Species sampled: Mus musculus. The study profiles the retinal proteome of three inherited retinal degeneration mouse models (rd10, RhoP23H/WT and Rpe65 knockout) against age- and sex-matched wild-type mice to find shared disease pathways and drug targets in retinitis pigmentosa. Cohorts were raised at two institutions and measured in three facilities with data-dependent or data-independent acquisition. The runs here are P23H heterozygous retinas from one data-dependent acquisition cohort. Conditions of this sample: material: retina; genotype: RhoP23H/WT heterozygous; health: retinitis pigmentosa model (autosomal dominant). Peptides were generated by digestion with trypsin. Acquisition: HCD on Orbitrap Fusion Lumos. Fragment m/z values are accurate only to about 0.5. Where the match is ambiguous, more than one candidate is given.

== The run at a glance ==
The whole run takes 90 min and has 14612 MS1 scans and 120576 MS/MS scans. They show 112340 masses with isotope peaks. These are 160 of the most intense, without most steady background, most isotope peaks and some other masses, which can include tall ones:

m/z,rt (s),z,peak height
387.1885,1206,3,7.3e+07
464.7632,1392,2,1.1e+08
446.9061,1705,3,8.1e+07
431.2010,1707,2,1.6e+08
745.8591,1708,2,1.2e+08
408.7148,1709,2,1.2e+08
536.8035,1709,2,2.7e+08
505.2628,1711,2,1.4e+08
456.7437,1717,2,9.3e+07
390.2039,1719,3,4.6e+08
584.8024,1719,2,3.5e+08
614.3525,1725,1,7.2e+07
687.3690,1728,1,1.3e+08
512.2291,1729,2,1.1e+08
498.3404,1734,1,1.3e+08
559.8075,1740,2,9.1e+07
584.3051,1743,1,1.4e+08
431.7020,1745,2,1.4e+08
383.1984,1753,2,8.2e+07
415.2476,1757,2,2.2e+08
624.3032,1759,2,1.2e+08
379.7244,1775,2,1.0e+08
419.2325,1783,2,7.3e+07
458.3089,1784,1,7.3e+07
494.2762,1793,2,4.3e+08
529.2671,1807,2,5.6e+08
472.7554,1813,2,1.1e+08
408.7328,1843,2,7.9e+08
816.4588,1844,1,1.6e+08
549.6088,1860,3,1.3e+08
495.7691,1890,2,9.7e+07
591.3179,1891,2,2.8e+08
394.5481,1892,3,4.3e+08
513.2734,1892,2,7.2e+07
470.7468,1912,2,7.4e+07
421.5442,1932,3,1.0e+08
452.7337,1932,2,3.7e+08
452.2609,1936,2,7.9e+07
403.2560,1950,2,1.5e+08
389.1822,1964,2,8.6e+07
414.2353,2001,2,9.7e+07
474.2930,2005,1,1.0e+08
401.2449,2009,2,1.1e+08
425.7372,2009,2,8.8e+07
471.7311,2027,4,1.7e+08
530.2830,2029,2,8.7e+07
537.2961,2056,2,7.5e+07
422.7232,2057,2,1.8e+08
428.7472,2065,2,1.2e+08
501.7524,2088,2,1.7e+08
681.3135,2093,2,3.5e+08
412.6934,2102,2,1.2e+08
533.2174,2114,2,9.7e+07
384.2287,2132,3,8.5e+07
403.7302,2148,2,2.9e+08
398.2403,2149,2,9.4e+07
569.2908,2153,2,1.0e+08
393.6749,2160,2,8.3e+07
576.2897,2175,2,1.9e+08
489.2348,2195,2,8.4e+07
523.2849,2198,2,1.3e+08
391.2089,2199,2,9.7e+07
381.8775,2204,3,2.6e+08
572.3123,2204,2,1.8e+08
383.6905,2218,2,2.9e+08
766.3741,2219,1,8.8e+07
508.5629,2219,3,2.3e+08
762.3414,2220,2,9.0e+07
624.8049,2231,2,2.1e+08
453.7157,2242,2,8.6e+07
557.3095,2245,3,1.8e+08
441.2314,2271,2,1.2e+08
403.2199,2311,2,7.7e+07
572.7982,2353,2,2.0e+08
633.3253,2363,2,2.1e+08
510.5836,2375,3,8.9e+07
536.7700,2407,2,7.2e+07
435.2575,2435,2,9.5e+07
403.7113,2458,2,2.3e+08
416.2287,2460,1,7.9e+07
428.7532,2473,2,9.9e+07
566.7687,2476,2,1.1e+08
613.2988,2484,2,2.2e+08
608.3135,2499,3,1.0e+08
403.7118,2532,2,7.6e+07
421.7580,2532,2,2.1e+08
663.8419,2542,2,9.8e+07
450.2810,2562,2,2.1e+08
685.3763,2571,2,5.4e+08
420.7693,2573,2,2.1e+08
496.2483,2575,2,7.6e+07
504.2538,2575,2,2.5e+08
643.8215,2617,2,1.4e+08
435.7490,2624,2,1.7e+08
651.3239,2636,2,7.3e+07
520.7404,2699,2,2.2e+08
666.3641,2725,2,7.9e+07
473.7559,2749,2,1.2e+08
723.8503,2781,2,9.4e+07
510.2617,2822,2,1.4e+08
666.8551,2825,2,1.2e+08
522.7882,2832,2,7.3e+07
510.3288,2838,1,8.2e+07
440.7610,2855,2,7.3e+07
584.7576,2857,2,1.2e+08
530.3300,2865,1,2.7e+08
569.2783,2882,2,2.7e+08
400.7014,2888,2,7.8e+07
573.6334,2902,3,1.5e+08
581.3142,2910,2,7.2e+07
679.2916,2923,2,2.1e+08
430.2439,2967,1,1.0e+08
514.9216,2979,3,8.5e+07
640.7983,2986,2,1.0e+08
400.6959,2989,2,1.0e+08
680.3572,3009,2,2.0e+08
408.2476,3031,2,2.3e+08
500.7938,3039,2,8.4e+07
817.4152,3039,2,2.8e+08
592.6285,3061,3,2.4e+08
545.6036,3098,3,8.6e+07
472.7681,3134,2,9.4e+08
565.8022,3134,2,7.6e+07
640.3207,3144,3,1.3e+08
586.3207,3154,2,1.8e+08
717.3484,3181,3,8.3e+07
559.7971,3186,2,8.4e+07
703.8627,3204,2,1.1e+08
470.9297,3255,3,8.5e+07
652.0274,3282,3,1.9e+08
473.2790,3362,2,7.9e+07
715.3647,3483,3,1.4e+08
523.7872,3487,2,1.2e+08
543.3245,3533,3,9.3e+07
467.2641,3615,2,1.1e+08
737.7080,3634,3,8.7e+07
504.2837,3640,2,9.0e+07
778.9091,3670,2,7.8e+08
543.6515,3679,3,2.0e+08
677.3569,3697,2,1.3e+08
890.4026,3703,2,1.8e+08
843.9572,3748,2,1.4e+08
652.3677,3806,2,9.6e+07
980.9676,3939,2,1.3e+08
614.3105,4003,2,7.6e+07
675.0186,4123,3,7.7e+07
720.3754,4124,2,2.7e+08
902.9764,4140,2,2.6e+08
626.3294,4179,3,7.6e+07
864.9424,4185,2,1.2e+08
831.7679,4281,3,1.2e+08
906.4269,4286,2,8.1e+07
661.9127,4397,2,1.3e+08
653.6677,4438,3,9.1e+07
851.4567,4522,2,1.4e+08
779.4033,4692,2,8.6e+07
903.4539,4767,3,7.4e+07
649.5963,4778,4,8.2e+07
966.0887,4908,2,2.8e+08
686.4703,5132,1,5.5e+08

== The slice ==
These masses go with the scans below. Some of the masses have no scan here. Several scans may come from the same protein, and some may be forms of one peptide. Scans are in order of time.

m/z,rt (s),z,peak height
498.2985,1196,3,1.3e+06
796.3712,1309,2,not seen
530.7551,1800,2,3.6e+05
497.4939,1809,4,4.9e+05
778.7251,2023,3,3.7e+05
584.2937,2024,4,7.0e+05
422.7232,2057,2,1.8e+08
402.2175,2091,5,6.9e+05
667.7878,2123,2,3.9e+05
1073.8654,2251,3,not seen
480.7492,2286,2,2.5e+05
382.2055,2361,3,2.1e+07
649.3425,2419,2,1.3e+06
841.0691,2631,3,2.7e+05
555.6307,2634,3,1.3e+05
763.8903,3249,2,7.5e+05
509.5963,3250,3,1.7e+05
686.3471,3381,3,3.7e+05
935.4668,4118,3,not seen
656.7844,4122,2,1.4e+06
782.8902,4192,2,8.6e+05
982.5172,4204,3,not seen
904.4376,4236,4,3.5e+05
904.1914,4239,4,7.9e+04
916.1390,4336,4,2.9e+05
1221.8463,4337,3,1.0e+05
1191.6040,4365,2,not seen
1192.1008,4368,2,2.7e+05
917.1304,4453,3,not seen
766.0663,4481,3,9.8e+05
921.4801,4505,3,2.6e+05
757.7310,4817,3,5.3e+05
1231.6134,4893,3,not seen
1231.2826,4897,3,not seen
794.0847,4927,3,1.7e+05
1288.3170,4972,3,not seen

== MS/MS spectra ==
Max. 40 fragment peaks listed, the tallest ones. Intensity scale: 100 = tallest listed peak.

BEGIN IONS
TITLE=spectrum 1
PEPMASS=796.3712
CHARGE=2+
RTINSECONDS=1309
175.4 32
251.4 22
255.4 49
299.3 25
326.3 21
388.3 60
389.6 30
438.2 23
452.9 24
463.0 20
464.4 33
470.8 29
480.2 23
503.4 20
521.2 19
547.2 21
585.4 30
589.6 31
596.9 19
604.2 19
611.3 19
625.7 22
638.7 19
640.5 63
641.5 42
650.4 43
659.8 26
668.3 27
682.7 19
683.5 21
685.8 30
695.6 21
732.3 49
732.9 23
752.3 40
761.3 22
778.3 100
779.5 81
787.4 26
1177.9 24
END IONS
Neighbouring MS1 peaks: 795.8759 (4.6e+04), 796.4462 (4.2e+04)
Peak labels: no ion series assigned
Peptide matches: no reliable match

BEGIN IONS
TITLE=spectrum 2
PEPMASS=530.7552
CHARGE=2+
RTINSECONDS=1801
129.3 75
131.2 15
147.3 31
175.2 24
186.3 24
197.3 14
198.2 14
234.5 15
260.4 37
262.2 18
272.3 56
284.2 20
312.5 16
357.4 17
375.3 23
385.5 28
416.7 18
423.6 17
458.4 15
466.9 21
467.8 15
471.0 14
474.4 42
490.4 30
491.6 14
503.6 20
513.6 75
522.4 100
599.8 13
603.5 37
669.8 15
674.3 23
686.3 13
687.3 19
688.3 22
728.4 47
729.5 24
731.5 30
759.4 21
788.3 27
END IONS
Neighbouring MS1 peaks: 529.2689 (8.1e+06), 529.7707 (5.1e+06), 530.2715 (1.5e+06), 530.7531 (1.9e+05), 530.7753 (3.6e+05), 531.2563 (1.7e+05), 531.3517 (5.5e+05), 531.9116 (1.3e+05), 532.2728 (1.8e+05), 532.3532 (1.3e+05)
Peak labels:
| m/z | ion |
|---|---|
| 175.2 | y1 +R |
| 375.3 | y3 +EA |
| 490.4 | y4 +D |
| 603.5 | y5 +L |
| 674.3 | y6 +A |
| 731.5 | y7 +G |
| 788.3 | y8 +G |
| 466.9 | y10++ +GS |
| 129.3 | b2 +AG |
| 186.3 | b3 +G |
| 458.4 | b7 |
| 686.3 | b9 +LD |
Peptide matches: {"AGGSGGALDEAR": "99%"}

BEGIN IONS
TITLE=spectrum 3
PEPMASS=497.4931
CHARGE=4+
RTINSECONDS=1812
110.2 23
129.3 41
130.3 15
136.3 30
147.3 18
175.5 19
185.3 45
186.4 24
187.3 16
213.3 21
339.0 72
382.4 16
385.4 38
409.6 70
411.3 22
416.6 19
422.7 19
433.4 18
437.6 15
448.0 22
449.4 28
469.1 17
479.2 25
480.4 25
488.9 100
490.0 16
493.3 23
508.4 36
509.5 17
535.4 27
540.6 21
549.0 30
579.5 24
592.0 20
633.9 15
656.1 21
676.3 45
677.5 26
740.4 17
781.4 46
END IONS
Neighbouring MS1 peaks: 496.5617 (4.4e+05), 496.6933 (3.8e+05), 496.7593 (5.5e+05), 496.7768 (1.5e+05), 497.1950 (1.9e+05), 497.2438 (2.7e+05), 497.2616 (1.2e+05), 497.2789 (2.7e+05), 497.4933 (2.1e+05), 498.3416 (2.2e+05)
Peak labels:
| m/z | ion |
|---|---|
| 175.5 | y1 +R |
| 409.6 | y3 +YA |
| 508.4 | y4 +V |
| 579.5 | y5 +A |
| 676.3 | y6 +P |
| 339.0 | y6++ |
| 480.4 | b8++ |
| 549.0 | b9++ +H |
| 656.1 | b11++ +LT |
| 110.2 | immonium H |
| 136.3 | immonium Y |
Peptide matches: {"KHNNC(cam)M(ox)ASHLTPAVYAR as its M+1 isotope": "75%", "KHNN(deam)C(cam)M(ox)ASHLTPAVYAR": "5%", "KHN(deam)NC(cam)M(ox)ASHLTPAVYAR": "5%"}

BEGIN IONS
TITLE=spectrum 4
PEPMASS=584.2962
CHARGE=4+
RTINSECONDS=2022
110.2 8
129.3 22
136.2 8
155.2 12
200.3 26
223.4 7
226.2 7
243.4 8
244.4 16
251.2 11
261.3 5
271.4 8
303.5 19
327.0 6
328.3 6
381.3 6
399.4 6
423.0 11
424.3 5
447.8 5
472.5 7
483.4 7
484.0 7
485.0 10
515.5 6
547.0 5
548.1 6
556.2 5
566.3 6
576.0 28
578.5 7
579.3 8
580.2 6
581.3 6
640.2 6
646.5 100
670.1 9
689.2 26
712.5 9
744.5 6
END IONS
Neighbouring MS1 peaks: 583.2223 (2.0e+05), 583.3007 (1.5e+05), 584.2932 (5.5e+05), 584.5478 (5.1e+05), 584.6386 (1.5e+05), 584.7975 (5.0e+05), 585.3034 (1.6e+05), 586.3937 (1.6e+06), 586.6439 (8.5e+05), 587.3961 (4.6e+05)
Peak labels:
| m/z | ion |
|---|---|
| 303.5 | y2 +KR |
| 515.5 | y4 +PD |
| 423.0 | y9++ |
| 472.5 | y10++ +V |
| 646.5 | y22+++ |
| 670.1 | y23+++ +A |
| 129.3 | b2 +GA |
| 200.3 | b3 +A |
| 271.4 | b4 +A |
| 328.3 | b5 +G |
| 399.4 | b6 +A |
| 381.3 | b6-H2O |
| 712.5 | y7-H2O or y25+++ |
| 110.2 | immonium H |
Peptide matches: {"GAAAGAPSGSGAHGVSGVVGGGSAPDKR": "90%"}

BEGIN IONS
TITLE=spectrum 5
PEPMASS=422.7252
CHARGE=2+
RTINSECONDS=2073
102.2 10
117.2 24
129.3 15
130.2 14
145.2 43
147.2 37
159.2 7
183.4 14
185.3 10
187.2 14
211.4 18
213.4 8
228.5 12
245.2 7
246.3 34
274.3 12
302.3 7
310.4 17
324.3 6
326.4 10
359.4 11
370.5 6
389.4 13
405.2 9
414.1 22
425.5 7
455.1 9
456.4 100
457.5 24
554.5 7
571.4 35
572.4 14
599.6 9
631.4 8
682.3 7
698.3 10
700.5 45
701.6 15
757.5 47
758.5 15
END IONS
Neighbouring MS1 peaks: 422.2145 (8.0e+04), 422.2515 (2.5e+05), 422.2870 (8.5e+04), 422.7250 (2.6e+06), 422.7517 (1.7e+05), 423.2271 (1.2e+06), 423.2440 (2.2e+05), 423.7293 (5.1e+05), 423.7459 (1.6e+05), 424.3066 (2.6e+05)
Peak labels:
| m/z | ion |
|---|---|
| 147.2 | y1 +K |
| 246.3 | y2 +V |
| 359.4 | y3 +L |
| 456.4 | y4 +P |
| 571.4 | y5 +D |
| 700.5 | y6 +E |
| 757.5 | y7 +G |
| 145.2 | b2 +SG |
| 274.3 | b3 +E |
| 389.4 | b4 +D |
| 129.3 | y1-H2O |
| 554.5 | y5-NH3 |
| 370.5 | y7-H2O++ |
| 117.2 | a2 |
| 414.1 | prec-H2O++ |
| 457.5 | y4 iso1 |
| 572.4 | y5 iso1 |
| 701.6 | y6 iso1 |
| 758.5 | y7 iso1 |
Peptide matches: {"SGEDPLVK": "99%"}

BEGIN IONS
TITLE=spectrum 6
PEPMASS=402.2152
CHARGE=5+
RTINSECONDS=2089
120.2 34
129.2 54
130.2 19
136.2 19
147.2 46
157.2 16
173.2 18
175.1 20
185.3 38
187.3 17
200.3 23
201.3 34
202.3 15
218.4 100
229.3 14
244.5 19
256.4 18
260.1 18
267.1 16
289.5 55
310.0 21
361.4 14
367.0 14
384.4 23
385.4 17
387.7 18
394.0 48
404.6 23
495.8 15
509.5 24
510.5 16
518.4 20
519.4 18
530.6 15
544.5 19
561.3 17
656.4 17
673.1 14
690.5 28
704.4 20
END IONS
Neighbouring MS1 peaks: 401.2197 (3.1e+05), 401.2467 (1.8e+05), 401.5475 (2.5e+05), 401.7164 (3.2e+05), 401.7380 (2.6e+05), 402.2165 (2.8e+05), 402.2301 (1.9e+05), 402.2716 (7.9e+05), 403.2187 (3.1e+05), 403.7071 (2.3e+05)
Peak labels:
| m/z | ion |
|---|---|
| 147.2 | y1 +K |
| 260.1 | y2 +L |
| 495.8 | y8++ |
| 673.1 | y11++ +PKE |
| 509.5 | b9++ |
| 129.2 | y1-H2O |
| 120.2 | immonium F |
Peptide matches: {"WGSKGFPKEIEM(ox)LNNLK": "45%"}

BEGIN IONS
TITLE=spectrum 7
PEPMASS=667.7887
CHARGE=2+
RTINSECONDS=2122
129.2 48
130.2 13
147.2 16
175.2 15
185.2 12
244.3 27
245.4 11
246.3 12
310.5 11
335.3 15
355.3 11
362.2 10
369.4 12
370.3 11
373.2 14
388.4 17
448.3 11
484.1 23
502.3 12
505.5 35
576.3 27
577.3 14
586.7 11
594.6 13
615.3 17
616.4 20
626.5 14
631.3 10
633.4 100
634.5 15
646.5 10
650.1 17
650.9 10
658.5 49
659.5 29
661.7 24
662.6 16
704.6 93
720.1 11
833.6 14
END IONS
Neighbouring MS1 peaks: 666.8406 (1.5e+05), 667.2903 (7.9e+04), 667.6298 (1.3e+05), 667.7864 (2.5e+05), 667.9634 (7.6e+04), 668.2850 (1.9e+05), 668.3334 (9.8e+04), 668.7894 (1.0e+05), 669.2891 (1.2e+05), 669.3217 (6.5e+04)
Peak labels:
| m/z | ion |
|---|---|
| 175.2 | y1 +R |
| 335.3 | y2 +C(cam) |
| 448.3 | y3 +L |
| 505.5 | y4 +G |
| 576.3 | y5 +A |
| 633.4 | y6 +G |
| 704.6 | y7 +A |
| 833.6 | y8 +E |
| 129.2 | b2 +AG |
| 244.3 | b3 +D |
| 373.2 | b4 +E |
| 502.3 | b5 +E |
| 631.3 | b6 +E |
| 616.4 | y6-NH3 |
| 355.3 | b4-H2O |
| 658.5 | prec-H2O++ |
| 634.5 | y6 iso1 |
Peptide matches: {"AGDEEEAGAGLC(cam)R": "99%"}

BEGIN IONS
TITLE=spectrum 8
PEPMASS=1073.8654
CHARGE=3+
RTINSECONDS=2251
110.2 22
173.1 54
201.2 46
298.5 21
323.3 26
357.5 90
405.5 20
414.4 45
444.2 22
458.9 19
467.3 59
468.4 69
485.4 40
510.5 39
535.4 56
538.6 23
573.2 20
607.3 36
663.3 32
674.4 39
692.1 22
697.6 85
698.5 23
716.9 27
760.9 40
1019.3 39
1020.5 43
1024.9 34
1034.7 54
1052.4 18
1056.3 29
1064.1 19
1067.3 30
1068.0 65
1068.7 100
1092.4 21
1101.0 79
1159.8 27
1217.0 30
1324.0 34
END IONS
Peak labels:
| m/z | ion |
|---|---|
| 357.5 | y3 +PLK |
| 485.4 | y4 +Q |
| 697.6 | y6 +PD |
| 510.5 | y9++ +PPK |
| 716.9 | y13++ |
| 1159.8 | y20++ |
| 1217.0 | y21++ +N |
| 1324.0 | y23++ +TL |
| 201.2 | b2 +SL |
| 444.2 | b4 +EN |
| 573.2 | b5 +E |
| 674.4 | b6 +T |
| 467.3 | y4-H2O |
| 173.1 | a2 |
| 1068.0 | prec-H2O+++ |
| 110.2 | immonium H |
| 698.5 | y6 iso1 |
Peptide matches: {"SLENETLNKEEDC(cam)HSPTSKPPKPDQPLK as its M+1 isotope": "60%", "SLENETLN(deam)KEEDC(cam)HSPTSKPPKPDQPLK": "20%"}
A deamidated peptide is hard to tell from a heavier isotope of the unmodified one.

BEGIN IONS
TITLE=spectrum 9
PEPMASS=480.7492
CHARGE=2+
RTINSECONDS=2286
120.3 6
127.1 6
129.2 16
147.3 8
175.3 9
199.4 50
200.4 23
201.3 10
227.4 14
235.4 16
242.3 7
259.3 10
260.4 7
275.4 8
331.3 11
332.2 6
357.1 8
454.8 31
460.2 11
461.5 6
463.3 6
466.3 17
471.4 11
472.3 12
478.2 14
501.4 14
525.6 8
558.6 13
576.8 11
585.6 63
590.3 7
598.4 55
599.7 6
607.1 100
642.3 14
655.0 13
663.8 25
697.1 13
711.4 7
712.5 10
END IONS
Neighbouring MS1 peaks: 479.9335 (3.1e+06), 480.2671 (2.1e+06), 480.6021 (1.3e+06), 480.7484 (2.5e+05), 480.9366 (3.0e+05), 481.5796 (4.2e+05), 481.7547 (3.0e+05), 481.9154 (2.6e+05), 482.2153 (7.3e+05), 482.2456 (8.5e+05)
Peak labels: no ion series assigned
Peptide matches: no reliable match

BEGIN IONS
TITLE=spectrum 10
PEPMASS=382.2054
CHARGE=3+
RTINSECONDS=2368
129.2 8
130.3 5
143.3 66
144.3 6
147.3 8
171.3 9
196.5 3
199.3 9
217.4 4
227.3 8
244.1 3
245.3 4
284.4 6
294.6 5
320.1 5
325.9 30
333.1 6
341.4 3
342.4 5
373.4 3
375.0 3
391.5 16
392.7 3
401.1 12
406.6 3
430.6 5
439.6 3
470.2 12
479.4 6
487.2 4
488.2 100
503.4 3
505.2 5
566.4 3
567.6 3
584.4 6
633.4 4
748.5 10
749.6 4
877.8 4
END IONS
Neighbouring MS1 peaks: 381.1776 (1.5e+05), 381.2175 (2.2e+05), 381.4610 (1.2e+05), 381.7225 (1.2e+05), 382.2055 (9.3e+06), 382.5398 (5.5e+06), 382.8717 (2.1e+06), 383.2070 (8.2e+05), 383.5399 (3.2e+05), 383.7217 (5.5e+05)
Peak labels:
| m/z | ion |
|---|---|
| 147.3 | y1 +K |
| 391.5 | y3 +PF |
| 633.4 | y5 +KN |
| 748.5 | y6 +D |
| 375.0 | y6++ |
| 439.6 | y7++ +E |
| 488.2 | y8++ +P |
| 325.9 | y8+++ |
| 171.3 | b2 +GI |
| 199.3 | b4++ +PE |
| 129.2 | y1-H2O |
| 373.4 | y3-H2O |
| 143.3 | a2 |
| 392.7 | y3 iso1 |
| 749.6 | y6 iso1 |
Peptide matches: {"GIPEDKNPFK": "99%"}

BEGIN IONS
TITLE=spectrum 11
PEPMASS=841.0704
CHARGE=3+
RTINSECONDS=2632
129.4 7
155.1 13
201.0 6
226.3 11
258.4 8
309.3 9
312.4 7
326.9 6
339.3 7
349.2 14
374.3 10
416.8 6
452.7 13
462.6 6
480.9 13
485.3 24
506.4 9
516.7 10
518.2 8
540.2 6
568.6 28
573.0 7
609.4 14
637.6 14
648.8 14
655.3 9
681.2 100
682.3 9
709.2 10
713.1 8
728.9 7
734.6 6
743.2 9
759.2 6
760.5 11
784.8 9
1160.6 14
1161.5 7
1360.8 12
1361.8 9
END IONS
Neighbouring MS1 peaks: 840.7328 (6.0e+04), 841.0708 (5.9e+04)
Peak labels:
| m/z | ion |
|---|---|
| 349.2 | y3 +SSR |
| 609.4 | y5 +FI |
| 518.2 | y10++ |
| 568.6 | y11++ +T |
| 1360.8 | y14 +PGA |
| 681.2 | y14++ |
| 540.2 | y17+++ +GAE |
| 709.2 | y24+++ |
| 760.5 | y26+++ +PG |
| 339.3 | b4 |
| 416.8 | b11++ |
| 516.7 | b14++ +AGA |
| 1160.6 | b15 +E |
| 648.8 | b17-H2O++ |
| 1161.5 | b15 iso1 |
| 1361.8 | y14 iso1 |
Peptide matches: {"SPGPGPGPGAGAGAEPGATGGSSHFISSR as its M+1 isotope": "90%"}

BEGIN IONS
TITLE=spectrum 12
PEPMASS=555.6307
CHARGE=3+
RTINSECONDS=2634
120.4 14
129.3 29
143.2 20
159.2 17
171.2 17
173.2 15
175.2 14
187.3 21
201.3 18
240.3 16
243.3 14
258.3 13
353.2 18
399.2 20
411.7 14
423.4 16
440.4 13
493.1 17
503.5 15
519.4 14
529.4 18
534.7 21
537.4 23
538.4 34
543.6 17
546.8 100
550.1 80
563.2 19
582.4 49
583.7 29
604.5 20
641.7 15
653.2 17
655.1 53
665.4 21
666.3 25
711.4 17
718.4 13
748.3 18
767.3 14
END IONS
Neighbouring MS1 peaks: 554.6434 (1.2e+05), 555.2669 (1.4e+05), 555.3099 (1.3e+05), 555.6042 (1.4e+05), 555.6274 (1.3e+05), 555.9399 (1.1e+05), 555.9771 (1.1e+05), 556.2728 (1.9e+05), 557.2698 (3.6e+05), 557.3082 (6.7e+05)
Peak labels:
| m/z | ion |
|---|---|
| 175.2 | y1 +R |
| 665.4 | y7 |
| 604.5 | y12++ |
| 655.1 | y13++ +T |
| 748.3 | y15++ +SV |
| 171.2 | b2 +GL |
| 258.3 | b3 +S |
| 529.4 | b6 +VTA |
| 240.3 | b3-H2O |
| 143.2 | a2 |
| 440.4 | y9++ or b5-H2O |
Peptide matches: {"GLSVTAEQITPHGAGAR": "99%"}

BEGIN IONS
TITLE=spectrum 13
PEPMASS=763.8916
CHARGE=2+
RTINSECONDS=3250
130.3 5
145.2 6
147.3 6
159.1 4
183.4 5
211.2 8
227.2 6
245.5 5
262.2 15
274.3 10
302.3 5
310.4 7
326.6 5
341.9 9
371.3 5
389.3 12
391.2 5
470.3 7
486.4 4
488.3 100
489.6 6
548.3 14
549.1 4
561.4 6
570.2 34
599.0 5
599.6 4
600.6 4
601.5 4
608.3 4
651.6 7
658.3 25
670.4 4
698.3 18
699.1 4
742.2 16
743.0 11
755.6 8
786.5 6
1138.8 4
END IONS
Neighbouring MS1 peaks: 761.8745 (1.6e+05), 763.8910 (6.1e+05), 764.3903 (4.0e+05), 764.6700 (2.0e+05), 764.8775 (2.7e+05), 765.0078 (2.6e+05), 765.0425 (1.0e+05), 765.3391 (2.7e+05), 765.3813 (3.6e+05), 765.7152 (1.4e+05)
Compared with scan 5, this peptide measures about 682.33 Da heavier. The peaks in common include that scan's b2, b3, b4 and y1. Moved by the same mass: that scan's y4 to 1138.8 (y10 here).
Peak labels:
| m/z | ion |
|---|---|
| 147.3 | y1 +K |
| 262.2 | y2 +D |
| 391.2 | y3 +E |
| 488.3 | y4 +P |
| 601.5 | y5 +I |
| 658.3 | y6 +G |
| 1138.8 | y10 |
| 570.2 | y10++ |
| 145.2 | b2 +SG |
| 274.3 | b3 +E |
| 389.3 | b4 +D |
| 486.4 | b5 +P |
| 698.3 | b7 +LV |
| 130.3 | y1-NH3 |
| 470.3 | y4-H2O |
| 371.3 | b4-H2O |
| 670.4 | a7 |
| 699.1 | b7 iso1 |
Peptide matches: {"SGEDPLVK(carb)GIPEDK": "90%"}

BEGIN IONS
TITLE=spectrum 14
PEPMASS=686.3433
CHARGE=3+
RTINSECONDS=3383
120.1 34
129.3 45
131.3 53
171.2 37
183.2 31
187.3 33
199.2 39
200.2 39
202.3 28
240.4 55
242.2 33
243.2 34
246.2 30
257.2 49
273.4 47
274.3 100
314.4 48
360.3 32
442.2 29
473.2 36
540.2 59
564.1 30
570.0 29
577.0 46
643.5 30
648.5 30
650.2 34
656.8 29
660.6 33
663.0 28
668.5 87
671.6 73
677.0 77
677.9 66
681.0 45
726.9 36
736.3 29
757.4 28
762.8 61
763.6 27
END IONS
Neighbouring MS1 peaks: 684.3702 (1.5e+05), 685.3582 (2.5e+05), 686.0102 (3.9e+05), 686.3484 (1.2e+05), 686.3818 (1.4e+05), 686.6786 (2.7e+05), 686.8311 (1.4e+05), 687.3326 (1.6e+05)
Peak labels:
| m/z | ion |
|---|---|
| 202.3 | y3++ +VER |
| 540.2 | y4 +H |
| 671.6 | y12++ |
| 736.3 | y13++ +E |
| 648.5 | y17+++ |
| 274.3 | b2 +LC(cam) |
| 473.2 | b4 +AQ |
| 246.2 | a2 |
Peptide matches: {"LC(cam)AQLEGLQSTVTDHVER as its M+1 isotope": "45%", "LC(cam)AQLEGLQ(deam)STVTDHVER": "10%"}
A deamidated peptide is hard to tell from a heavier isotope of the unmodified one.

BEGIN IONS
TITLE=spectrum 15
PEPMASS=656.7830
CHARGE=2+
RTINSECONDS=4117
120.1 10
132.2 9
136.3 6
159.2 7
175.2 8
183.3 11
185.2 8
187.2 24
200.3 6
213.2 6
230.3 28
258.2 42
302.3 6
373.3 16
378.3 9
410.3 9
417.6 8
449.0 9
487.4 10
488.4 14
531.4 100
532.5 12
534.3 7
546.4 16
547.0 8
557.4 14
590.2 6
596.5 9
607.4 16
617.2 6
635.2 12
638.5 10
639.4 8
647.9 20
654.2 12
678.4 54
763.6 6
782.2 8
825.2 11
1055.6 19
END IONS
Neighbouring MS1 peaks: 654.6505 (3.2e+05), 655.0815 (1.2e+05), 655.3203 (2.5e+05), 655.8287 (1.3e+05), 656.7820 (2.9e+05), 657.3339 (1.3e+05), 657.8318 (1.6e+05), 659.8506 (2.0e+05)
Peak labels:
| m/z | ion |
|---|---|
| 175.2 | y1 +R |
| 531.4 | y5 |
| 678.4 | y6 +F |
| 825.2 | y7 +F |
| 1055.6 | y9 +DD |
| 258.2 | b2 +AW |
| 373.3 | b3 +D |
| 488.4 | b4 +D |
| 635.2 | b5 +F |
| 617.2 | b5-H2O |
| 230.3 | a2 |
| 607.4 | a5 |
| 647.9 | prec-H2O++ |
| 120.1 | immonium F |
| 159.2 | immonium W |
| 532.5 | y5 iso1 |
Peptide matches: {"AWDDFFPGSDR": "99%"}

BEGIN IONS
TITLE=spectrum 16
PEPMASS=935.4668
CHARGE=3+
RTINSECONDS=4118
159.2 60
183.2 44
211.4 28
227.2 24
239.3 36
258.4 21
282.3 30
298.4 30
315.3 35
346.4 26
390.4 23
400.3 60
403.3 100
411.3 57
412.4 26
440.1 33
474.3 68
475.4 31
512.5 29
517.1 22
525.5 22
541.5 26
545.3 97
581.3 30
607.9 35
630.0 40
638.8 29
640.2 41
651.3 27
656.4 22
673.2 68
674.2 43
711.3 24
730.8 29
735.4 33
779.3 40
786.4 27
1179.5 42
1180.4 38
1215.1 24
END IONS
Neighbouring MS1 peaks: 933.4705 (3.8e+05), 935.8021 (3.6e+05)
Peak labels:
| m/z | ion |
|---|---|
| 346.4 | y3 +AQK |
| 403.3 | y4 +G |
| 474.3 | y5 +A |
| 545.3 | y6 +A |
| 673.2 | y7 +Q |
| 786.4 | y8 +I |
| 607.9 | y11++ +WQN |
| 239.3 | b2 +TH |
| 651.3 | b5 +PEW |
| 779.3 | b6 +Q |
| 390.4 | b6++ |
| 440.1 | b7++ +V |
| 1179.5 | b10 +ATE |
| 638.8 | b11++ +P |
| 730.8 | b13++ +IA |
| 656.4 | y7-NH3 |
| 211.4 | a2 |
| 159.2 | immonium W |
| 1180.4 | b10 iso1 |
Peptide matches: {"THPEWQVATEPIAEWQNIQAAGAQK as its M+1 isotope": "85%"}

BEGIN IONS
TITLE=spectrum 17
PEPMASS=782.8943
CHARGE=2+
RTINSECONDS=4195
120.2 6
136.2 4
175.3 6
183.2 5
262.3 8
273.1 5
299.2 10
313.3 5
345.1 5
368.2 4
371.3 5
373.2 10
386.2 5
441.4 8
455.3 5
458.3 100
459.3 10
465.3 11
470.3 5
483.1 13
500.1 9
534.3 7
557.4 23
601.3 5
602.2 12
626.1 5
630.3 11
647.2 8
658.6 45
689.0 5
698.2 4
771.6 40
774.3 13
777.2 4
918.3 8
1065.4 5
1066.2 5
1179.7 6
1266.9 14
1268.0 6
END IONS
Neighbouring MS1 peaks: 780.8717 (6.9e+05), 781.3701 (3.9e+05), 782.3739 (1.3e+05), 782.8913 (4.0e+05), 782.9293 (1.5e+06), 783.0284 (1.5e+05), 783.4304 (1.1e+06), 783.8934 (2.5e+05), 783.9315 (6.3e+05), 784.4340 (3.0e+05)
Peak labels: no ion series assigned
Peptide matches: no peptide assigned

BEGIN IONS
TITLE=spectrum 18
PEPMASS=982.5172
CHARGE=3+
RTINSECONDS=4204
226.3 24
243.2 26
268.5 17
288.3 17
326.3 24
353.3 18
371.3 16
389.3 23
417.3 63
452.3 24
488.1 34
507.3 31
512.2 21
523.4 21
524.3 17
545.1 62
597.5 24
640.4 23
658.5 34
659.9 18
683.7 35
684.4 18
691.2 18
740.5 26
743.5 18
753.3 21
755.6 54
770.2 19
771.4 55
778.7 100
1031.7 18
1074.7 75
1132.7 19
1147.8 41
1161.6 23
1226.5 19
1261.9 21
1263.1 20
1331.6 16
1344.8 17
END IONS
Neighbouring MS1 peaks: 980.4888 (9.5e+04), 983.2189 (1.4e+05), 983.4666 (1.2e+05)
Peak labels:
| m/z | ion |
|---|---|
| 288.3 | y2 +LR |
| 778.7 | y15++ |
| 1031.7 | y21++ |
| 243.2 | b2 +EI |
| 1132.7 | b11-NH3 |
| 743.5 | a7 |
| 753.3 | b7-H2O or y6-H2O |
| 771.4 | y6 or b7 |
Peptide matches: {"EILSQEALPAPLGAPQGGTAGDTQQQVLR": "60%"}

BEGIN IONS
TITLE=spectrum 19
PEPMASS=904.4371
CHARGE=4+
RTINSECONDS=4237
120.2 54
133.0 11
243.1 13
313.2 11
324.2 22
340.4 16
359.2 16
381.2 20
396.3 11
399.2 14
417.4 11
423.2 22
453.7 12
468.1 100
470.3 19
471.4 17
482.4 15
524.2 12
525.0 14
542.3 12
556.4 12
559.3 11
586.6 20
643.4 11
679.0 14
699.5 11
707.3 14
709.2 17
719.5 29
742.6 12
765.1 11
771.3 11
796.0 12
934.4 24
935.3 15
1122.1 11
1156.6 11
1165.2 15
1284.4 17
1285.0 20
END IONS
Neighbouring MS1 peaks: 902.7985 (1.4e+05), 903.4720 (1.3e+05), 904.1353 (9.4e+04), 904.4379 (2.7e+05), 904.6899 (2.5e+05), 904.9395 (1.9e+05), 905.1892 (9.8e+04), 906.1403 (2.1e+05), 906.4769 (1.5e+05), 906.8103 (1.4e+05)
Peak labels:
| m/z | ion |
|---|---|
| 381.2 | y3 +SFK |
| 482.4 | y4 +T |
| 934.4 | y8 |
| 468.1 | y8++ |
| 324.2 | b3 +EGH |
| 423.2 | b4 +V |
| 643.4 | b6 +YG |
| 524.2 | b10++ or y9++ |
| 1284.4 | y23++ or b24++ |
| 120.2 | immonium F |
| 935.3 | y8 iso1 |
Peptide matches: {"EGHVYGFGLSNYHQLGTPGTGSC(cam)FIPQNLTSFK as its M+1 isotope": "55%", "EGHVYGFGLSN(deam)YHQLGTPGTGSC(cam)FIPQNLTSFK": "15%", "EGHVYGFGLSNYHQ(deam)LGTPGTGSC(cam)FIPQNLTSFK": "10%", "EGHVYGFGLSNYHQLGTPGTGSC(cam)FIPQ(deam)NLTSFK": "5%"}

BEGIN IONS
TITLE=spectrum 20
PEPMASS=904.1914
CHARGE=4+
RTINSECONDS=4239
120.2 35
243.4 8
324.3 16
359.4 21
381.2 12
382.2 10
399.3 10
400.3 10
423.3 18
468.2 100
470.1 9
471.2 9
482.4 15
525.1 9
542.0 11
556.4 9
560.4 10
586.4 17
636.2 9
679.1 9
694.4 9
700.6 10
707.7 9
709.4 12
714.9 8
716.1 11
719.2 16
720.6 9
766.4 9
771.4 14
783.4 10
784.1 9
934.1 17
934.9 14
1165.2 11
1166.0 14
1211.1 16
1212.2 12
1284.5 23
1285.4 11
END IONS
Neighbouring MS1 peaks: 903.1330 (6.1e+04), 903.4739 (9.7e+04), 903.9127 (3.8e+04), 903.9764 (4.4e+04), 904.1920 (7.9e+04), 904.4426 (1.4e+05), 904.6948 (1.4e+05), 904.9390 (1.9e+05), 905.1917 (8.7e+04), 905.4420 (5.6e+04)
Peak labels:
| m/z | ion |
|---|---|
| 381.2 | y3 +SFK |
| 482.4 | y4 +T |
| 709.4 | y6 +NL |
| 468.2 | y8++ +PQ |
| 324.3 | b3 +EGH |
| 423.3 | b4 +V |
| 586.4 | b5 +Y |
| 1284.5 | y23++ or b24++ |
| 120.2 | immonium F |
Peptide matches: {"EGHVYGFGLSNYHQLGTPGTGSC(cam)FIPQNLTSFK": "90%"}

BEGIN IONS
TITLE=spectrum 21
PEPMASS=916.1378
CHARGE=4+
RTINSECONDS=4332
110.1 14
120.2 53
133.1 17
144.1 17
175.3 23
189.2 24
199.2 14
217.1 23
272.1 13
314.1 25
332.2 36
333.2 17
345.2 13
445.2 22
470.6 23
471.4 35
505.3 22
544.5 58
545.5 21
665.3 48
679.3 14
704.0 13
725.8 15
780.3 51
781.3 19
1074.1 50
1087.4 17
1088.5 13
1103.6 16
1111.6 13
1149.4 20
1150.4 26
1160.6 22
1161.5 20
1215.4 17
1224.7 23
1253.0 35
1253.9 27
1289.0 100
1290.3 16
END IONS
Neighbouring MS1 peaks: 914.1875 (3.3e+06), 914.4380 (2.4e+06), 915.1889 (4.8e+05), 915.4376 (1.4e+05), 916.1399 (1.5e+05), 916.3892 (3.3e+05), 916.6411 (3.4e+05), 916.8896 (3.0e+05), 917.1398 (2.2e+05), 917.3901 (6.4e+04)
Peak labels:
| m/z | ion |
|---|---|
| 175.3 | y1 +R |
| 345.2 | y3 +GL |
| 505.3 | y4 +C(cam) |
| 665.3 | y5 +C(cam) |
| 780.3 | y6 +D |
| 470.6 | y7++ +C(cam) |
| 1087.4 | y8 +F |
| 544.5 | y8++ |
| 1149.4 | y28+++ |
| 217.1 | b2 +DT |
| 332.2 | b3 +D |
| 445.2 | b4 +L |
| 679.3 | b6 +FS |
| 1103.6 | b18++ |
| 1253.0 | b21++ +LQG |
| 1074.1 | y18-H2O++ |
| 199.2 | b2-H2O |
| 314.1 | b3-H2O |
| 189.2 | a2 |
| 1215.4 | y10 or b20-H2O++ |
| 110.1 | immonium H |
| 120.2 | immonium F |
| 781.3 | y6 iso1 |
| 1088.5 | y8 iso1 |
Peptide matches: {"DTDLFSHPTYC(cam)C(cam)VC(cam)AQHILQGAFC(cam)DC(cam)C(cam)GLR": "99%"}

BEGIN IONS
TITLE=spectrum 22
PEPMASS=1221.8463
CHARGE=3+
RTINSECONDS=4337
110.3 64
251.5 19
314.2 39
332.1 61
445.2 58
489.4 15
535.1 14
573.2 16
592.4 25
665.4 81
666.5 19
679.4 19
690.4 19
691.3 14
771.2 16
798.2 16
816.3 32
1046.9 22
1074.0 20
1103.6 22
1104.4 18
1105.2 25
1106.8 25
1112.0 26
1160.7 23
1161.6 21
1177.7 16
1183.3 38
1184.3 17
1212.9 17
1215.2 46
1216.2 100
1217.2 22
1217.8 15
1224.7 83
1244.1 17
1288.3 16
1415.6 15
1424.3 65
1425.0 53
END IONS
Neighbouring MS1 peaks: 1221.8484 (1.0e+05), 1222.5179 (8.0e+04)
Peak labels:
| m/z | ion |
|---|---|
| 665.4 | y5 |
| 1424.3 | y23++ |
| 1183.3 | y29+++ |
| 332.1 | b3 +DTD |
| 445.2 | b4 +L |
| 592.4 | b5 +F |
| 679.4 | b6 +S |
| 816.3 | b7 +H |
| 1177.7 | b10 +PTY |
| 1046.9 | b17++ |
| 1103.6 | b18++ +I |
| 1224.7 | b20++ +LQ(deam) |
| 314.2 | b3-H2O |
| 1415.6 | y23-NH3++ or y23-H2O++ |
| 110.3 | immonium H |
| 666.5 | y5 iso1 |
Peptide matches: {"DTDLFSHPTYC(cam)C(cam)VC(cam)AQHILQ(deam)GAFC(cam)DC(cam)C(cam)GLR as its M+1 isotope": "50%", "DTDLFSHPTYC(cam)C(cam)VC(cam)AQHILQGAFC(cam)DC(cam)C(cam)GLR as its M+2 isotope": "25%", "DTDLFSHPTYC(cam)C(cam)VC(cam)AQ(deam)HILQGAFC(cam)DC(cam)C(cam)GLR as its M+1 isotope": "15%"}
A deamidated peptide is hard to tell from a heavier isotope of the unmodified one.

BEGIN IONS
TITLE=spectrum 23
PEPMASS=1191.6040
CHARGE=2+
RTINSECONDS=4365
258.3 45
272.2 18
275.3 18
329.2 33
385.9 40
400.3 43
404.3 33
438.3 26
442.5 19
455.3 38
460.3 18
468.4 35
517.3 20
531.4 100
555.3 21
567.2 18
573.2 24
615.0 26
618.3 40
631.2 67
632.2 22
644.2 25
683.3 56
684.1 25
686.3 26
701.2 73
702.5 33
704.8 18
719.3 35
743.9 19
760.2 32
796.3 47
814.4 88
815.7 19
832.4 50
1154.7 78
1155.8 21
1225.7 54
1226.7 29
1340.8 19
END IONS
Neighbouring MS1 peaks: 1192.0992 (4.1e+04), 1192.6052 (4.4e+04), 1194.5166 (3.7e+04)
Peak labels:
| m/z | ion |
|---|---|
| 275.3 | y2 +QK |
| 404.3 | y3 +E |
| 517.3 | y4 +L |
| 631.2 | y5 +N |
| 760.2 | y6 +E |
| 1154.7 | y10 |
| 1225.7 | y11 +A |
| 1340.8 | y12 +D |
| 272.2 | b3 +AAE |
| 400.3 | b4 +Q |
| 531.4 | b5 +M |
| 618.3 | b6 +S |
| 719.3 | b7 +T |
| 832.4 | b8 +L |
| 701.2 | b7-H2O |
| 814.4 | b8-H2O |
| 632.2 | y5 iso1 |
| 1155.8 | y10 iso1 |
| 1226.7 | y11 iso1 |
Peptide matches: {"AAEQMSTLPIDAPSPLENLEQK": "99%"}

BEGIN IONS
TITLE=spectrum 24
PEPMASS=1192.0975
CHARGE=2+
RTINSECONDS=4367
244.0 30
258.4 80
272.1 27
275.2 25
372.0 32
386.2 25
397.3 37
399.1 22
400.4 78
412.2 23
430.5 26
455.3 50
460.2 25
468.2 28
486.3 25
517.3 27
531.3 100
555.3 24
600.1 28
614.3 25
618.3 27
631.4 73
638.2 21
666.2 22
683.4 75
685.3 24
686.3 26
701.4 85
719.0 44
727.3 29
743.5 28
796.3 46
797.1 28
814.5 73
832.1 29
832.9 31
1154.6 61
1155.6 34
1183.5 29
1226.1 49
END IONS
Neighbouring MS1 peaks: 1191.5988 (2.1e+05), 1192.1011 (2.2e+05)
Peak labels:
| m/z | ion |
|---|---|
| 275.2 | y2 +QK |
| 517.3 | y4 +LE |
| 631.4 | y5 +N |
| 1154.6 | y10 |
| 727.3 | y13++ +IDA |
| 832.9 | y15++ +LP |
| 272.1 | b3 +AAE |
| 400.4 | b4 +Q |
| 531.3 | b5 +M |
| 618.3 | b6 +S |
| 386.2 | y3-H2O |
| 614.3 | y5-NH3 |
| 743.5 | y6-NH3 |
| 600.1 | b6-H2O |
| 701.4 | b7-H2O |
| 814.5 | b8-H2O |
| 244.0 | a3 |
| 1155.6 | y10 iso1 |
Peptide matches: {"AAEQMSTLPIDAPSPLENLEQK as its M+1 isotope": "85%"}

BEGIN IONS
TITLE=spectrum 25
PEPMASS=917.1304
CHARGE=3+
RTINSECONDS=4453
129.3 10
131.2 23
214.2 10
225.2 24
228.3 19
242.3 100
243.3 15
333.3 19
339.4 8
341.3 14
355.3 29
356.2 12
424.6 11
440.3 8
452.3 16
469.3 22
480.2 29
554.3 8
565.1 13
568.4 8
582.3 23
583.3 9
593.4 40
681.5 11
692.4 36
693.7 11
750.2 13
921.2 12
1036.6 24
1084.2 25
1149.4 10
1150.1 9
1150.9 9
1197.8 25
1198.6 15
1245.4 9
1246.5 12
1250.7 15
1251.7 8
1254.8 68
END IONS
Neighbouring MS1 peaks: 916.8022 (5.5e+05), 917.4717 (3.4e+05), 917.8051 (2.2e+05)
Peak labels:
| m/z | ion |
|---|---|
| 333.3 | y3 +TGR |
| 480.2 | y4 +F |
| 593.4 | y5 +L |
| 692.4 | y6 +V |
| 1036.6 | y10 |
| 1250.7 | y12 +TL |
| 1254.8 | y23++ |
| 242.3 | b2 +LQ |
| 355.3 | b3 +L |
| 469.3 | b4 +N |
| 582.3 | b5 +I |
| 681.5 | b6 +V |
| 341.3 | b6++ |
| 225.2 | b2-NH3 |
| 452.3 | b4-NH3 |
| 214.2 | a2 or y2-H2O |
| 583.3 | b5 iso1 |
| 1251.7 | y12 iso1 |
Peptide matches: {"LQLNIVEMKDEN(deam)ATLDGGDVLFTGR": "75%", "LQLNIVEMKDENATLDGGDVLFTGR as its M+1 isotope": "10%"}

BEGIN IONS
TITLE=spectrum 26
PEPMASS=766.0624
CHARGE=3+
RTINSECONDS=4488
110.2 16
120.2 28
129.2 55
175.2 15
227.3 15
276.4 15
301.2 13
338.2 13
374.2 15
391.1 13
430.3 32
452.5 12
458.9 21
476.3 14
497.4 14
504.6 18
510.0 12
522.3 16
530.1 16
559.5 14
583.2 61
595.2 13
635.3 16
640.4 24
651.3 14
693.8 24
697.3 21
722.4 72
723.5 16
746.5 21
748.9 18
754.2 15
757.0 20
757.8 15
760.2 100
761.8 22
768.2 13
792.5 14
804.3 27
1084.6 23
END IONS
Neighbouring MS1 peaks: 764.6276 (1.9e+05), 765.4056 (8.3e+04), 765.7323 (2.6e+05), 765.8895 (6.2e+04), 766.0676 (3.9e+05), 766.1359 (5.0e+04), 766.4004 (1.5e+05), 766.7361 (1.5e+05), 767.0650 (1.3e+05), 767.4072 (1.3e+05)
Peak labels:
| m/z | ion |
|---|---|
| 175.2 | y1 +R |
| 338.2 | y2 +Y |
| 522.3 | y4 +AL |
| 635.3 | y5 +L |
| 722.4 | y6 +S |
| 430.3 | y7++ +H |
| 583.2 | y10++ +FTG |
| 697.3 | y12++ +ID |
| 746.5 | y13++ +V |
| 391.1 | b3 +KFD |
| 452.5 | b8++ |
| 374.2 | b3-NH3 |
| 804.3 | b7 or y14++ |
| 120.2 | immonium F |
| 723.5 | y6 iso1 |
Peptide matches: {"KFDLGQDVIDFTGHSLALYR as its M+1 isotope": "70%", "KFDLGQ(deam)DVIDFTGHSLALYR": "10%"}
A deamidated peptide is hard to tell from a heavier isotope of the unmodified one.

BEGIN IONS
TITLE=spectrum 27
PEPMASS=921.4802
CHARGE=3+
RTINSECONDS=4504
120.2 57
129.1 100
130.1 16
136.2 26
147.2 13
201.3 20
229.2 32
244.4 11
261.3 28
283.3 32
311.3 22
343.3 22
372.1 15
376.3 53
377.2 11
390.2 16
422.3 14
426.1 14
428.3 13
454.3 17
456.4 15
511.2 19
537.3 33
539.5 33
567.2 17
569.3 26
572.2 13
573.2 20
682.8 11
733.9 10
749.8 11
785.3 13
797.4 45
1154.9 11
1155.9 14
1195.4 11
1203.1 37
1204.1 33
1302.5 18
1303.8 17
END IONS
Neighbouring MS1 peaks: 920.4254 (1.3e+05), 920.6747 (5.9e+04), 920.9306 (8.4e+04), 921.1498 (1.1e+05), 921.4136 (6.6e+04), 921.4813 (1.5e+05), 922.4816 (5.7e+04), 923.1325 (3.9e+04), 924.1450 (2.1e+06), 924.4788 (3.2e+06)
Peak labels:
| m/z | ion |
|---|---|
| 147.2 | y1 +K |
| 422.3 | y4 +GFA |
| 569.3 | y5 +F |
| 785.3 | y7 +TD |
| 1154.9 | y20++ |
| 1203.1 | y21++ +P |
| 229.2 | b2 +DL |
| 454.3 | b4 +KP |
| 129.1 | y1-H2O |
| 201.3 | a2 or y2-NH3 |
| 120.2 | immonium F |
| 136.2 | immonium Y |
Peptide matches: {"DLKPENLLIDHQGYIQVTDFGFAK as its M+1 isotope": "75%"}

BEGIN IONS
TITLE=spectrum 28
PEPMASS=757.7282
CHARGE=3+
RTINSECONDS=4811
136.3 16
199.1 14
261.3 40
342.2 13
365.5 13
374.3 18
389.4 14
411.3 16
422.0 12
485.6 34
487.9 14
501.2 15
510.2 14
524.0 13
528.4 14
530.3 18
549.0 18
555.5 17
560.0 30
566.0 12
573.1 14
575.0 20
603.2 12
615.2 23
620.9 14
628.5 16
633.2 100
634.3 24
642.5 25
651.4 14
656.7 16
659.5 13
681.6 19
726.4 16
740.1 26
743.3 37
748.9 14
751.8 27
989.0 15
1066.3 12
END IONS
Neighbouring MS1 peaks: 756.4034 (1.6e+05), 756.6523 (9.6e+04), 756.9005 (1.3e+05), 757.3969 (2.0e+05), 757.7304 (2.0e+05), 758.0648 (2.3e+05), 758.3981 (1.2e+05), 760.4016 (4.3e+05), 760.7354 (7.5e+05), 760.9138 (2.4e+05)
Peak labels:
| m/z | ion |
|---|---|
| 261.3 | y2 +NK |
| 374.3 | y3 +I |
| 603.2 | y5 +DN |
| 651.4 | y11++ |
| 628.5 | b6 |
| 485.6 | b9++ +ILD |
| 633.2 | b12-H2O++ |
| 751.8 | prec-H2O+++ |
Peptide matches: {"KTPMGIILDALEQQEDNINK as its M+1 isotope": "35%"}

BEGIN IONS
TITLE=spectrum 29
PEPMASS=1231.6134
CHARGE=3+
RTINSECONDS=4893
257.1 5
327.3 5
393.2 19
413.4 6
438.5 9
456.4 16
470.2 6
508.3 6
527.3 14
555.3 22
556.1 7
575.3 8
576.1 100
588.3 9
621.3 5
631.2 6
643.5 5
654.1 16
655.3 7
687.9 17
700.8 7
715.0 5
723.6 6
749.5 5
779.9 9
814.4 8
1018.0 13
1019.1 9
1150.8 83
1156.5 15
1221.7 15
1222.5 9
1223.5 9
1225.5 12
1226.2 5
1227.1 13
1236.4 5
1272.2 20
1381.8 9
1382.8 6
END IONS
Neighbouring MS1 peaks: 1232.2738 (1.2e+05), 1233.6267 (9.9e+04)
Peak labels:
| m/z | ion |
|---|---|
| 393.2 | y3 +FAR |
| 508.3 | y4 +D |
| 621.3 | y5 +I |
| 527.3 | y9++ |
| 1150.8 | y10 +P |
| 576.1 | y10++ |
| 1221.7 | y11 +A |
| 1381.8 | y12 +C(cam) |
| 1018.0 | y19++ |
| 588.3 | b5 |
| 814.4 | b7 +LI |
| 687.9 | b12++ |
| 723.6 | b13++ +A |
| 1156.5 | b22++ |
| 1272.2 | b24++ +C(cam)A |
| 1222.5 | y11 iso1 |
| 1382.8 | y12 iso1 |
Peptide matches: {"KC(cam)LGELIC(cam)TLN(deam)AANVPAGTEVVC(cam)APPTAYIDFAR": "60%", "KC(cam)LGELIC(cam)TLNAAN(deam)VPAGTEVVC(cam)APPTAYIDFAR": "10%", "KC(cam)LGELIC(cam)TLNAANVPAGTEVVC(cam)APPTAYIDFAR as its M+1 isotope": "10%"}

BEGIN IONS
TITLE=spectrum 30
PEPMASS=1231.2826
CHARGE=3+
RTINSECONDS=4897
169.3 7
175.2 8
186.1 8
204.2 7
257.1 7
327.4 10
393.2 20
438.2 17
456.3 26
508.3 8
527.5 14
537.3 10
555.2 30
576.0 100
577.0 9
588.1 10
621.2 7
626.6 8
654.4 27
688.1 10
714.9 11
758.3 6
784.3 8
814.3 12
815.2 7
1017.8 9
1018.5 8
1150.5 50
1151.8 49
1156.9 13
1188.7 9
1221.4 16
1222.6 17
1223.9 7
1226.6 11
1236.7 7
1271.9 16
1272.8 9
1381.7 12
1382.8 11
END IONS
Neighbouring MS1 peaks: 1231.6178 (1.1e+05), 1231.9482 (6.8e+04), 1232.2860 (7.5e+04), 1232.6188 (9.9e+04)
Peak labels:
| m/z | ion |
|---|---|
| 175.2 | y1 +R |
| 393.2 | y3 +FA |
| 508.3 | y4 +D |
| 621.2 | y5 +I |
| 784.3 | y6 +Y |
| 527.5 | y9++ +PTA |
| 1150.5 | y10 +P |
| 576.0 | y10++ |
| 1221.4 | y11 +A |
| 1381.7 | y12 +C(cam) |
| 1017.8 | y19++ |
| 588.1 | b5 |
| 814.3 | b7 +LI |
| 1188.7 | b10 +C(cam)TL |
| 1271.9 | b24++ |
| 1151.8 | y22-NH3++ |
| 815.2 | b7 iso1 |
| 1382.8 | y12 iso1 |
Peptide matches: {"KC(cam)LGELIC(cam)TLNAANVPAGTEVVC(cam)APPTAYIDFAR": "90%"}

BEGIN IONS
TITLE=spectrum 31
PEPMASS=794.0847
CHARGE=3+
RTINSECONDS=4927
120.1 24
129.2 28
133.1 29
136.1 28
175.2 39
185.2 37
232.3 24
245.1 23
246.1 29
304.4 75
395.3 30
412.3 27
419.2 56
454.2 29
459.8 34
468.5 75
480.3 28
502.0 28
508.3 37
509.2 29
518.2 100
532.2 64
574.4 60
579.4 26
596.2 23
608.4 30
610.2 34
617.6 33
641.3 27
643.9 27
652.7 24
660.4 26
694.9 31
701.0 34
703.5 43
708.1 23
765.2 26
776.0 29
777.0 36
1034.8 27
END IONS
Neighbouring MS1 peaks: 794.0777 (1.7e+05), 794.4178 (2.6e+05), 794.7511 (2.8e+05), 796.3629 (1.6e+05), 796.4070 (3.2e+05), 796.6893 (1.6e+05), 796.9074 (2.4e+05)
Peak labels:
| m/z | ion |
|---|---|
| 175.2 | y1 +R |
| 304.4 | y2 +E |
| 419.2 | y3 +D |
| 532.2 | y4 +L |
| 703.5 | y5 +K(carb) |
| 395.3 | b4 |
| 508.3 | b5 +L |
| 579.4 | b6 +A |
| 468.5 | b10++ |
| 1034.8 | b11 +V |
| 518.2 | b11++ |
| 574.4 | b12++ +I |
| 610.2 | b13++ +A |
| 480.3 | a5 |
| 502.0 | y8++ or y13+++ |
Peptide matches: {"VSHALAEGLGVIAC(cam)IGEK(carb)LDER": "90%"}

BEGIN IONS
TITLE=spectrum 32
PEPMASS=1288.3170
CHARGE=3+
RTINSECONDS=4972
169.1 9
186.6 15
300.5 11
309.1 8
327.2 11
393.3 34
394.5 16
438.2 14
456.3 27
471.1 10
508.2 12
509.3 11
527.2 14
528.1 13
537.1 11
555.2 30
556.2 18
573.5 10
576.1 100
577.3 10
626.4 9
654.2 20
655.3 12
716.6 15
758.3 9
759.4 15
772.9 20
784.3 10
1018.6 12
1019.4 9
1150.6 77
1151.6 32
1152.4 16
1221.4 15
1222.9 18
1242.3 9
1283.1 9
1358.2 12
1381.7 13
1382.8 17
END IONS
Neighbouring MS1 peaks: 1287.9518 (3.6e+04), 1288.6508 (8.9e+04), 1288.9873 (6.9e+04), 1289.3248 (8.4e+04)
Peak labels:
| m/z | ion |
|---|---|
| 393.3 | y3 +FAR |
| 508.2 | y4 +D |
| 784.3 | y6 +YI |
| 1150.6 | y10 |
| 576.1 | y10++ |
| 1381.7 | y12 +C(cam)A |
| 300.5 | b2 +K(carb)K |
| 759.4 | b6 |
| 772.9 | b13++ |
| 555.2 | b4-H2O |
| 573.5 | b4 or b9++ |
| 1151.6 | y10 iso1 |
Peptide matches: {"K(carb)KC(cam)LGELIC(cam)TLNAANVPAGTEVVC(cam)APPTAYIDFAR": "25%", "KK(carb)C(cam)LGELIC(cam)TLNAANVPAGTEVVC(cam)APPTAYIDFAR": "15%"}
The doubt is over which residue is modified.

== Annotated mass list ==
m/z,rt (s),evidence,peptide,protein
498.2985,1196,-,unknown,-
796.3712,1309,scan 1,unknown,-
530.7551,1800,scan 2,AGGSGGALDEAR,Atad2b
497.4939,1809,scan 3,KHNNC(cam)M(ox)ASHLTPAVYAR as its M+1 isotope (modification uncertain),Ckmt1
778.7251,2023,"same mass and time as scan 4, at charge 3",GAAAGAPSGSGAHGVSGVVGGGSAPDKR,Kctd8
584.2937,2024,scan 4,GAAAGAPSGSGAHGVSGVVGGGSAPDKR,Kctd8
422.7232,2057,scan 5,SGEDPLVK,Gngt1 (or a close relative)
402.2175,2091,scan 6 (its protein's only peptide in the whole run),WGSKGFPKEIEM(ox)LNNLK (only a guess),"Dock2, if the peptide is right (rests on one peptide)"
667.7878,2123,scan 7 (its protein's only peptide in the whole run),AGDEEEAGAGLC(cam)R,Kcnj14 (rests on one peptide)
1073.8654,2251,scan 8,SLENETLNKEEDC(cam)HSPTSKPPKPDQPLK as its M+1 isotope (uncertain),"Eif4b, if the peptide is right"
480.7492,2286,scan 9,unknown,-
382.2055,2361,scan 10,GIPEDKNPFK,Gngt1 (or a close relative)
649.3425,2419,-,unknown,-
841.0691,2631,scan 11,SPGPGPGPGAGAGAEPGATGGSSHFISSR as its M+1 isotope,Atad2b
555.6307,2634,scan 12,GLSVTAEQITPHGAGAR,Atad2b
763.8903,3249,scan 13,SGEDPLVK(carb)GIPEDK,Gngt1 (or a close relative)
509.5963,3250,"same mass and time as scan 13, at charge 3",SGEDPLVK(carb)GIPEDK,Gngt1 (or a close relative)
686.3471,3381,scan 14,LC(cam)AQLEGLQSTVTDHVER as its M+1 isotope (only a guess),"Edc4, if the peptide is right"
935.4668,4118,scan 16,THPEWQVATEPIAEWQNIQAAGAQK as its M+1 isotope,Dguok
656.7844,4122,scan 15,AWDDFFPGSDR,Arl6ip5
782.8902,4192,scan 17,unknown,-
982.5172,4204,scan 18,EILSQEALPAPLGAPQGGTAGDTQQQVLR (uncertain),"Klc3, if the peptide is right"
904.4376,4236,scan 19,EGHVYGFGLSNYHQLGTPGTGSC(cam)FIPQNLTSFK as its M+1 isotope (modification uncertain),Rcc1
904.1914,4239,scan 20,EGHVYGFGLSNYHQLGTPGTGSC(cam)FIPQNLTSFK,Rcc1
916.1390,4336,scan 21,DTDLFSHPTYC(cam)C(cam)VC(cam)AQHILQGAFC(cam)DC(cam)C(cam)GLR,Dgke
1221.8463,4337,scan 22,DTDLFSHPTYC(cam)C(cam)VC(cam)AQHILQ(deam)GAFC(cam)DC(cam)C(cam)GLR as its M+1 isotope (uncertain),Dgke
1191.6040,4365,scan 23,AAEQMSTLPIDAPSPLENLEQK,Map4
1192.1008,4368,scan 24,AAEQMSTLPIDAPSPLENLEQK as its M+1 isotope,Map4
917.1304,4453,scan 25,LQLNIVEMKDEN(deam)ATLDGGDVLFTGR (modification uncertain),Ddah1
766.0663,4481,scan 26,KFDLGQDVIDFTGHSLALYR as its M+1 isotope (uncertain),"Gdi2, if the peptide is right"
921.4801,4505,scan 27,DLKPENLLIDHQGYIQVTDFGFAK as its M+1 isotope (uncertain),"Prkacb, if the peptide is right"
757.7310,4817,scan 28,KTPMGIILDALEQQEDNINK as its M+1 isotope (only a guess),"Arl6ip5, if the peptide is right"
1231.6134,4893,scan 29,KC(cam)LGELIC(cam)TLN(deam)AANVPAGTEVVC(cam)APPTAYIDFAR (uncertain),"Tpi1, if the peptide is right"
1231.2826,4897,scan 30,KC(cam)LGELIC(cam)TLNAANVPAGTEVVC(cam)APPTAYIDFAR,Tpi1
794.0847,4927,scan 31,VSHALAEGLGVIAC(cam)IGEK(carb)LDER,Tpi1
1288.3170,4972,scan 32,K(carb)KC(cam)LGELIC(cam)TLNAANVPAGTEVVC(cam)APPTAYIDFAR (only a guess),"Tpi1, if the peptide is right"

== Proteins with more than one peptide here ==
- Scans 2, 11 and 12: 3 peptides of ATPase family, AAA domain containing 2B (Atad2b, E9Q166). These scans cover residues 16-44, 60-71 and 1088-1104 of its 1460 residues.
- Scans 5, 10 and 13: 3 peptides of Guanine nucleotide-binding protein G(T) subunit gamma-T1 (Gngt1, Q61012). These scans cover residues 48-65 of its 74 residues. Each could also come from a close relative.
- Scans 30 and 31: 2 peptides of Triosephosphate isomerase (Tpi1, P17751). These scans cover residues 20-53 and 114-135 of its 249 residues. Scans 29 and 32 may belong here too.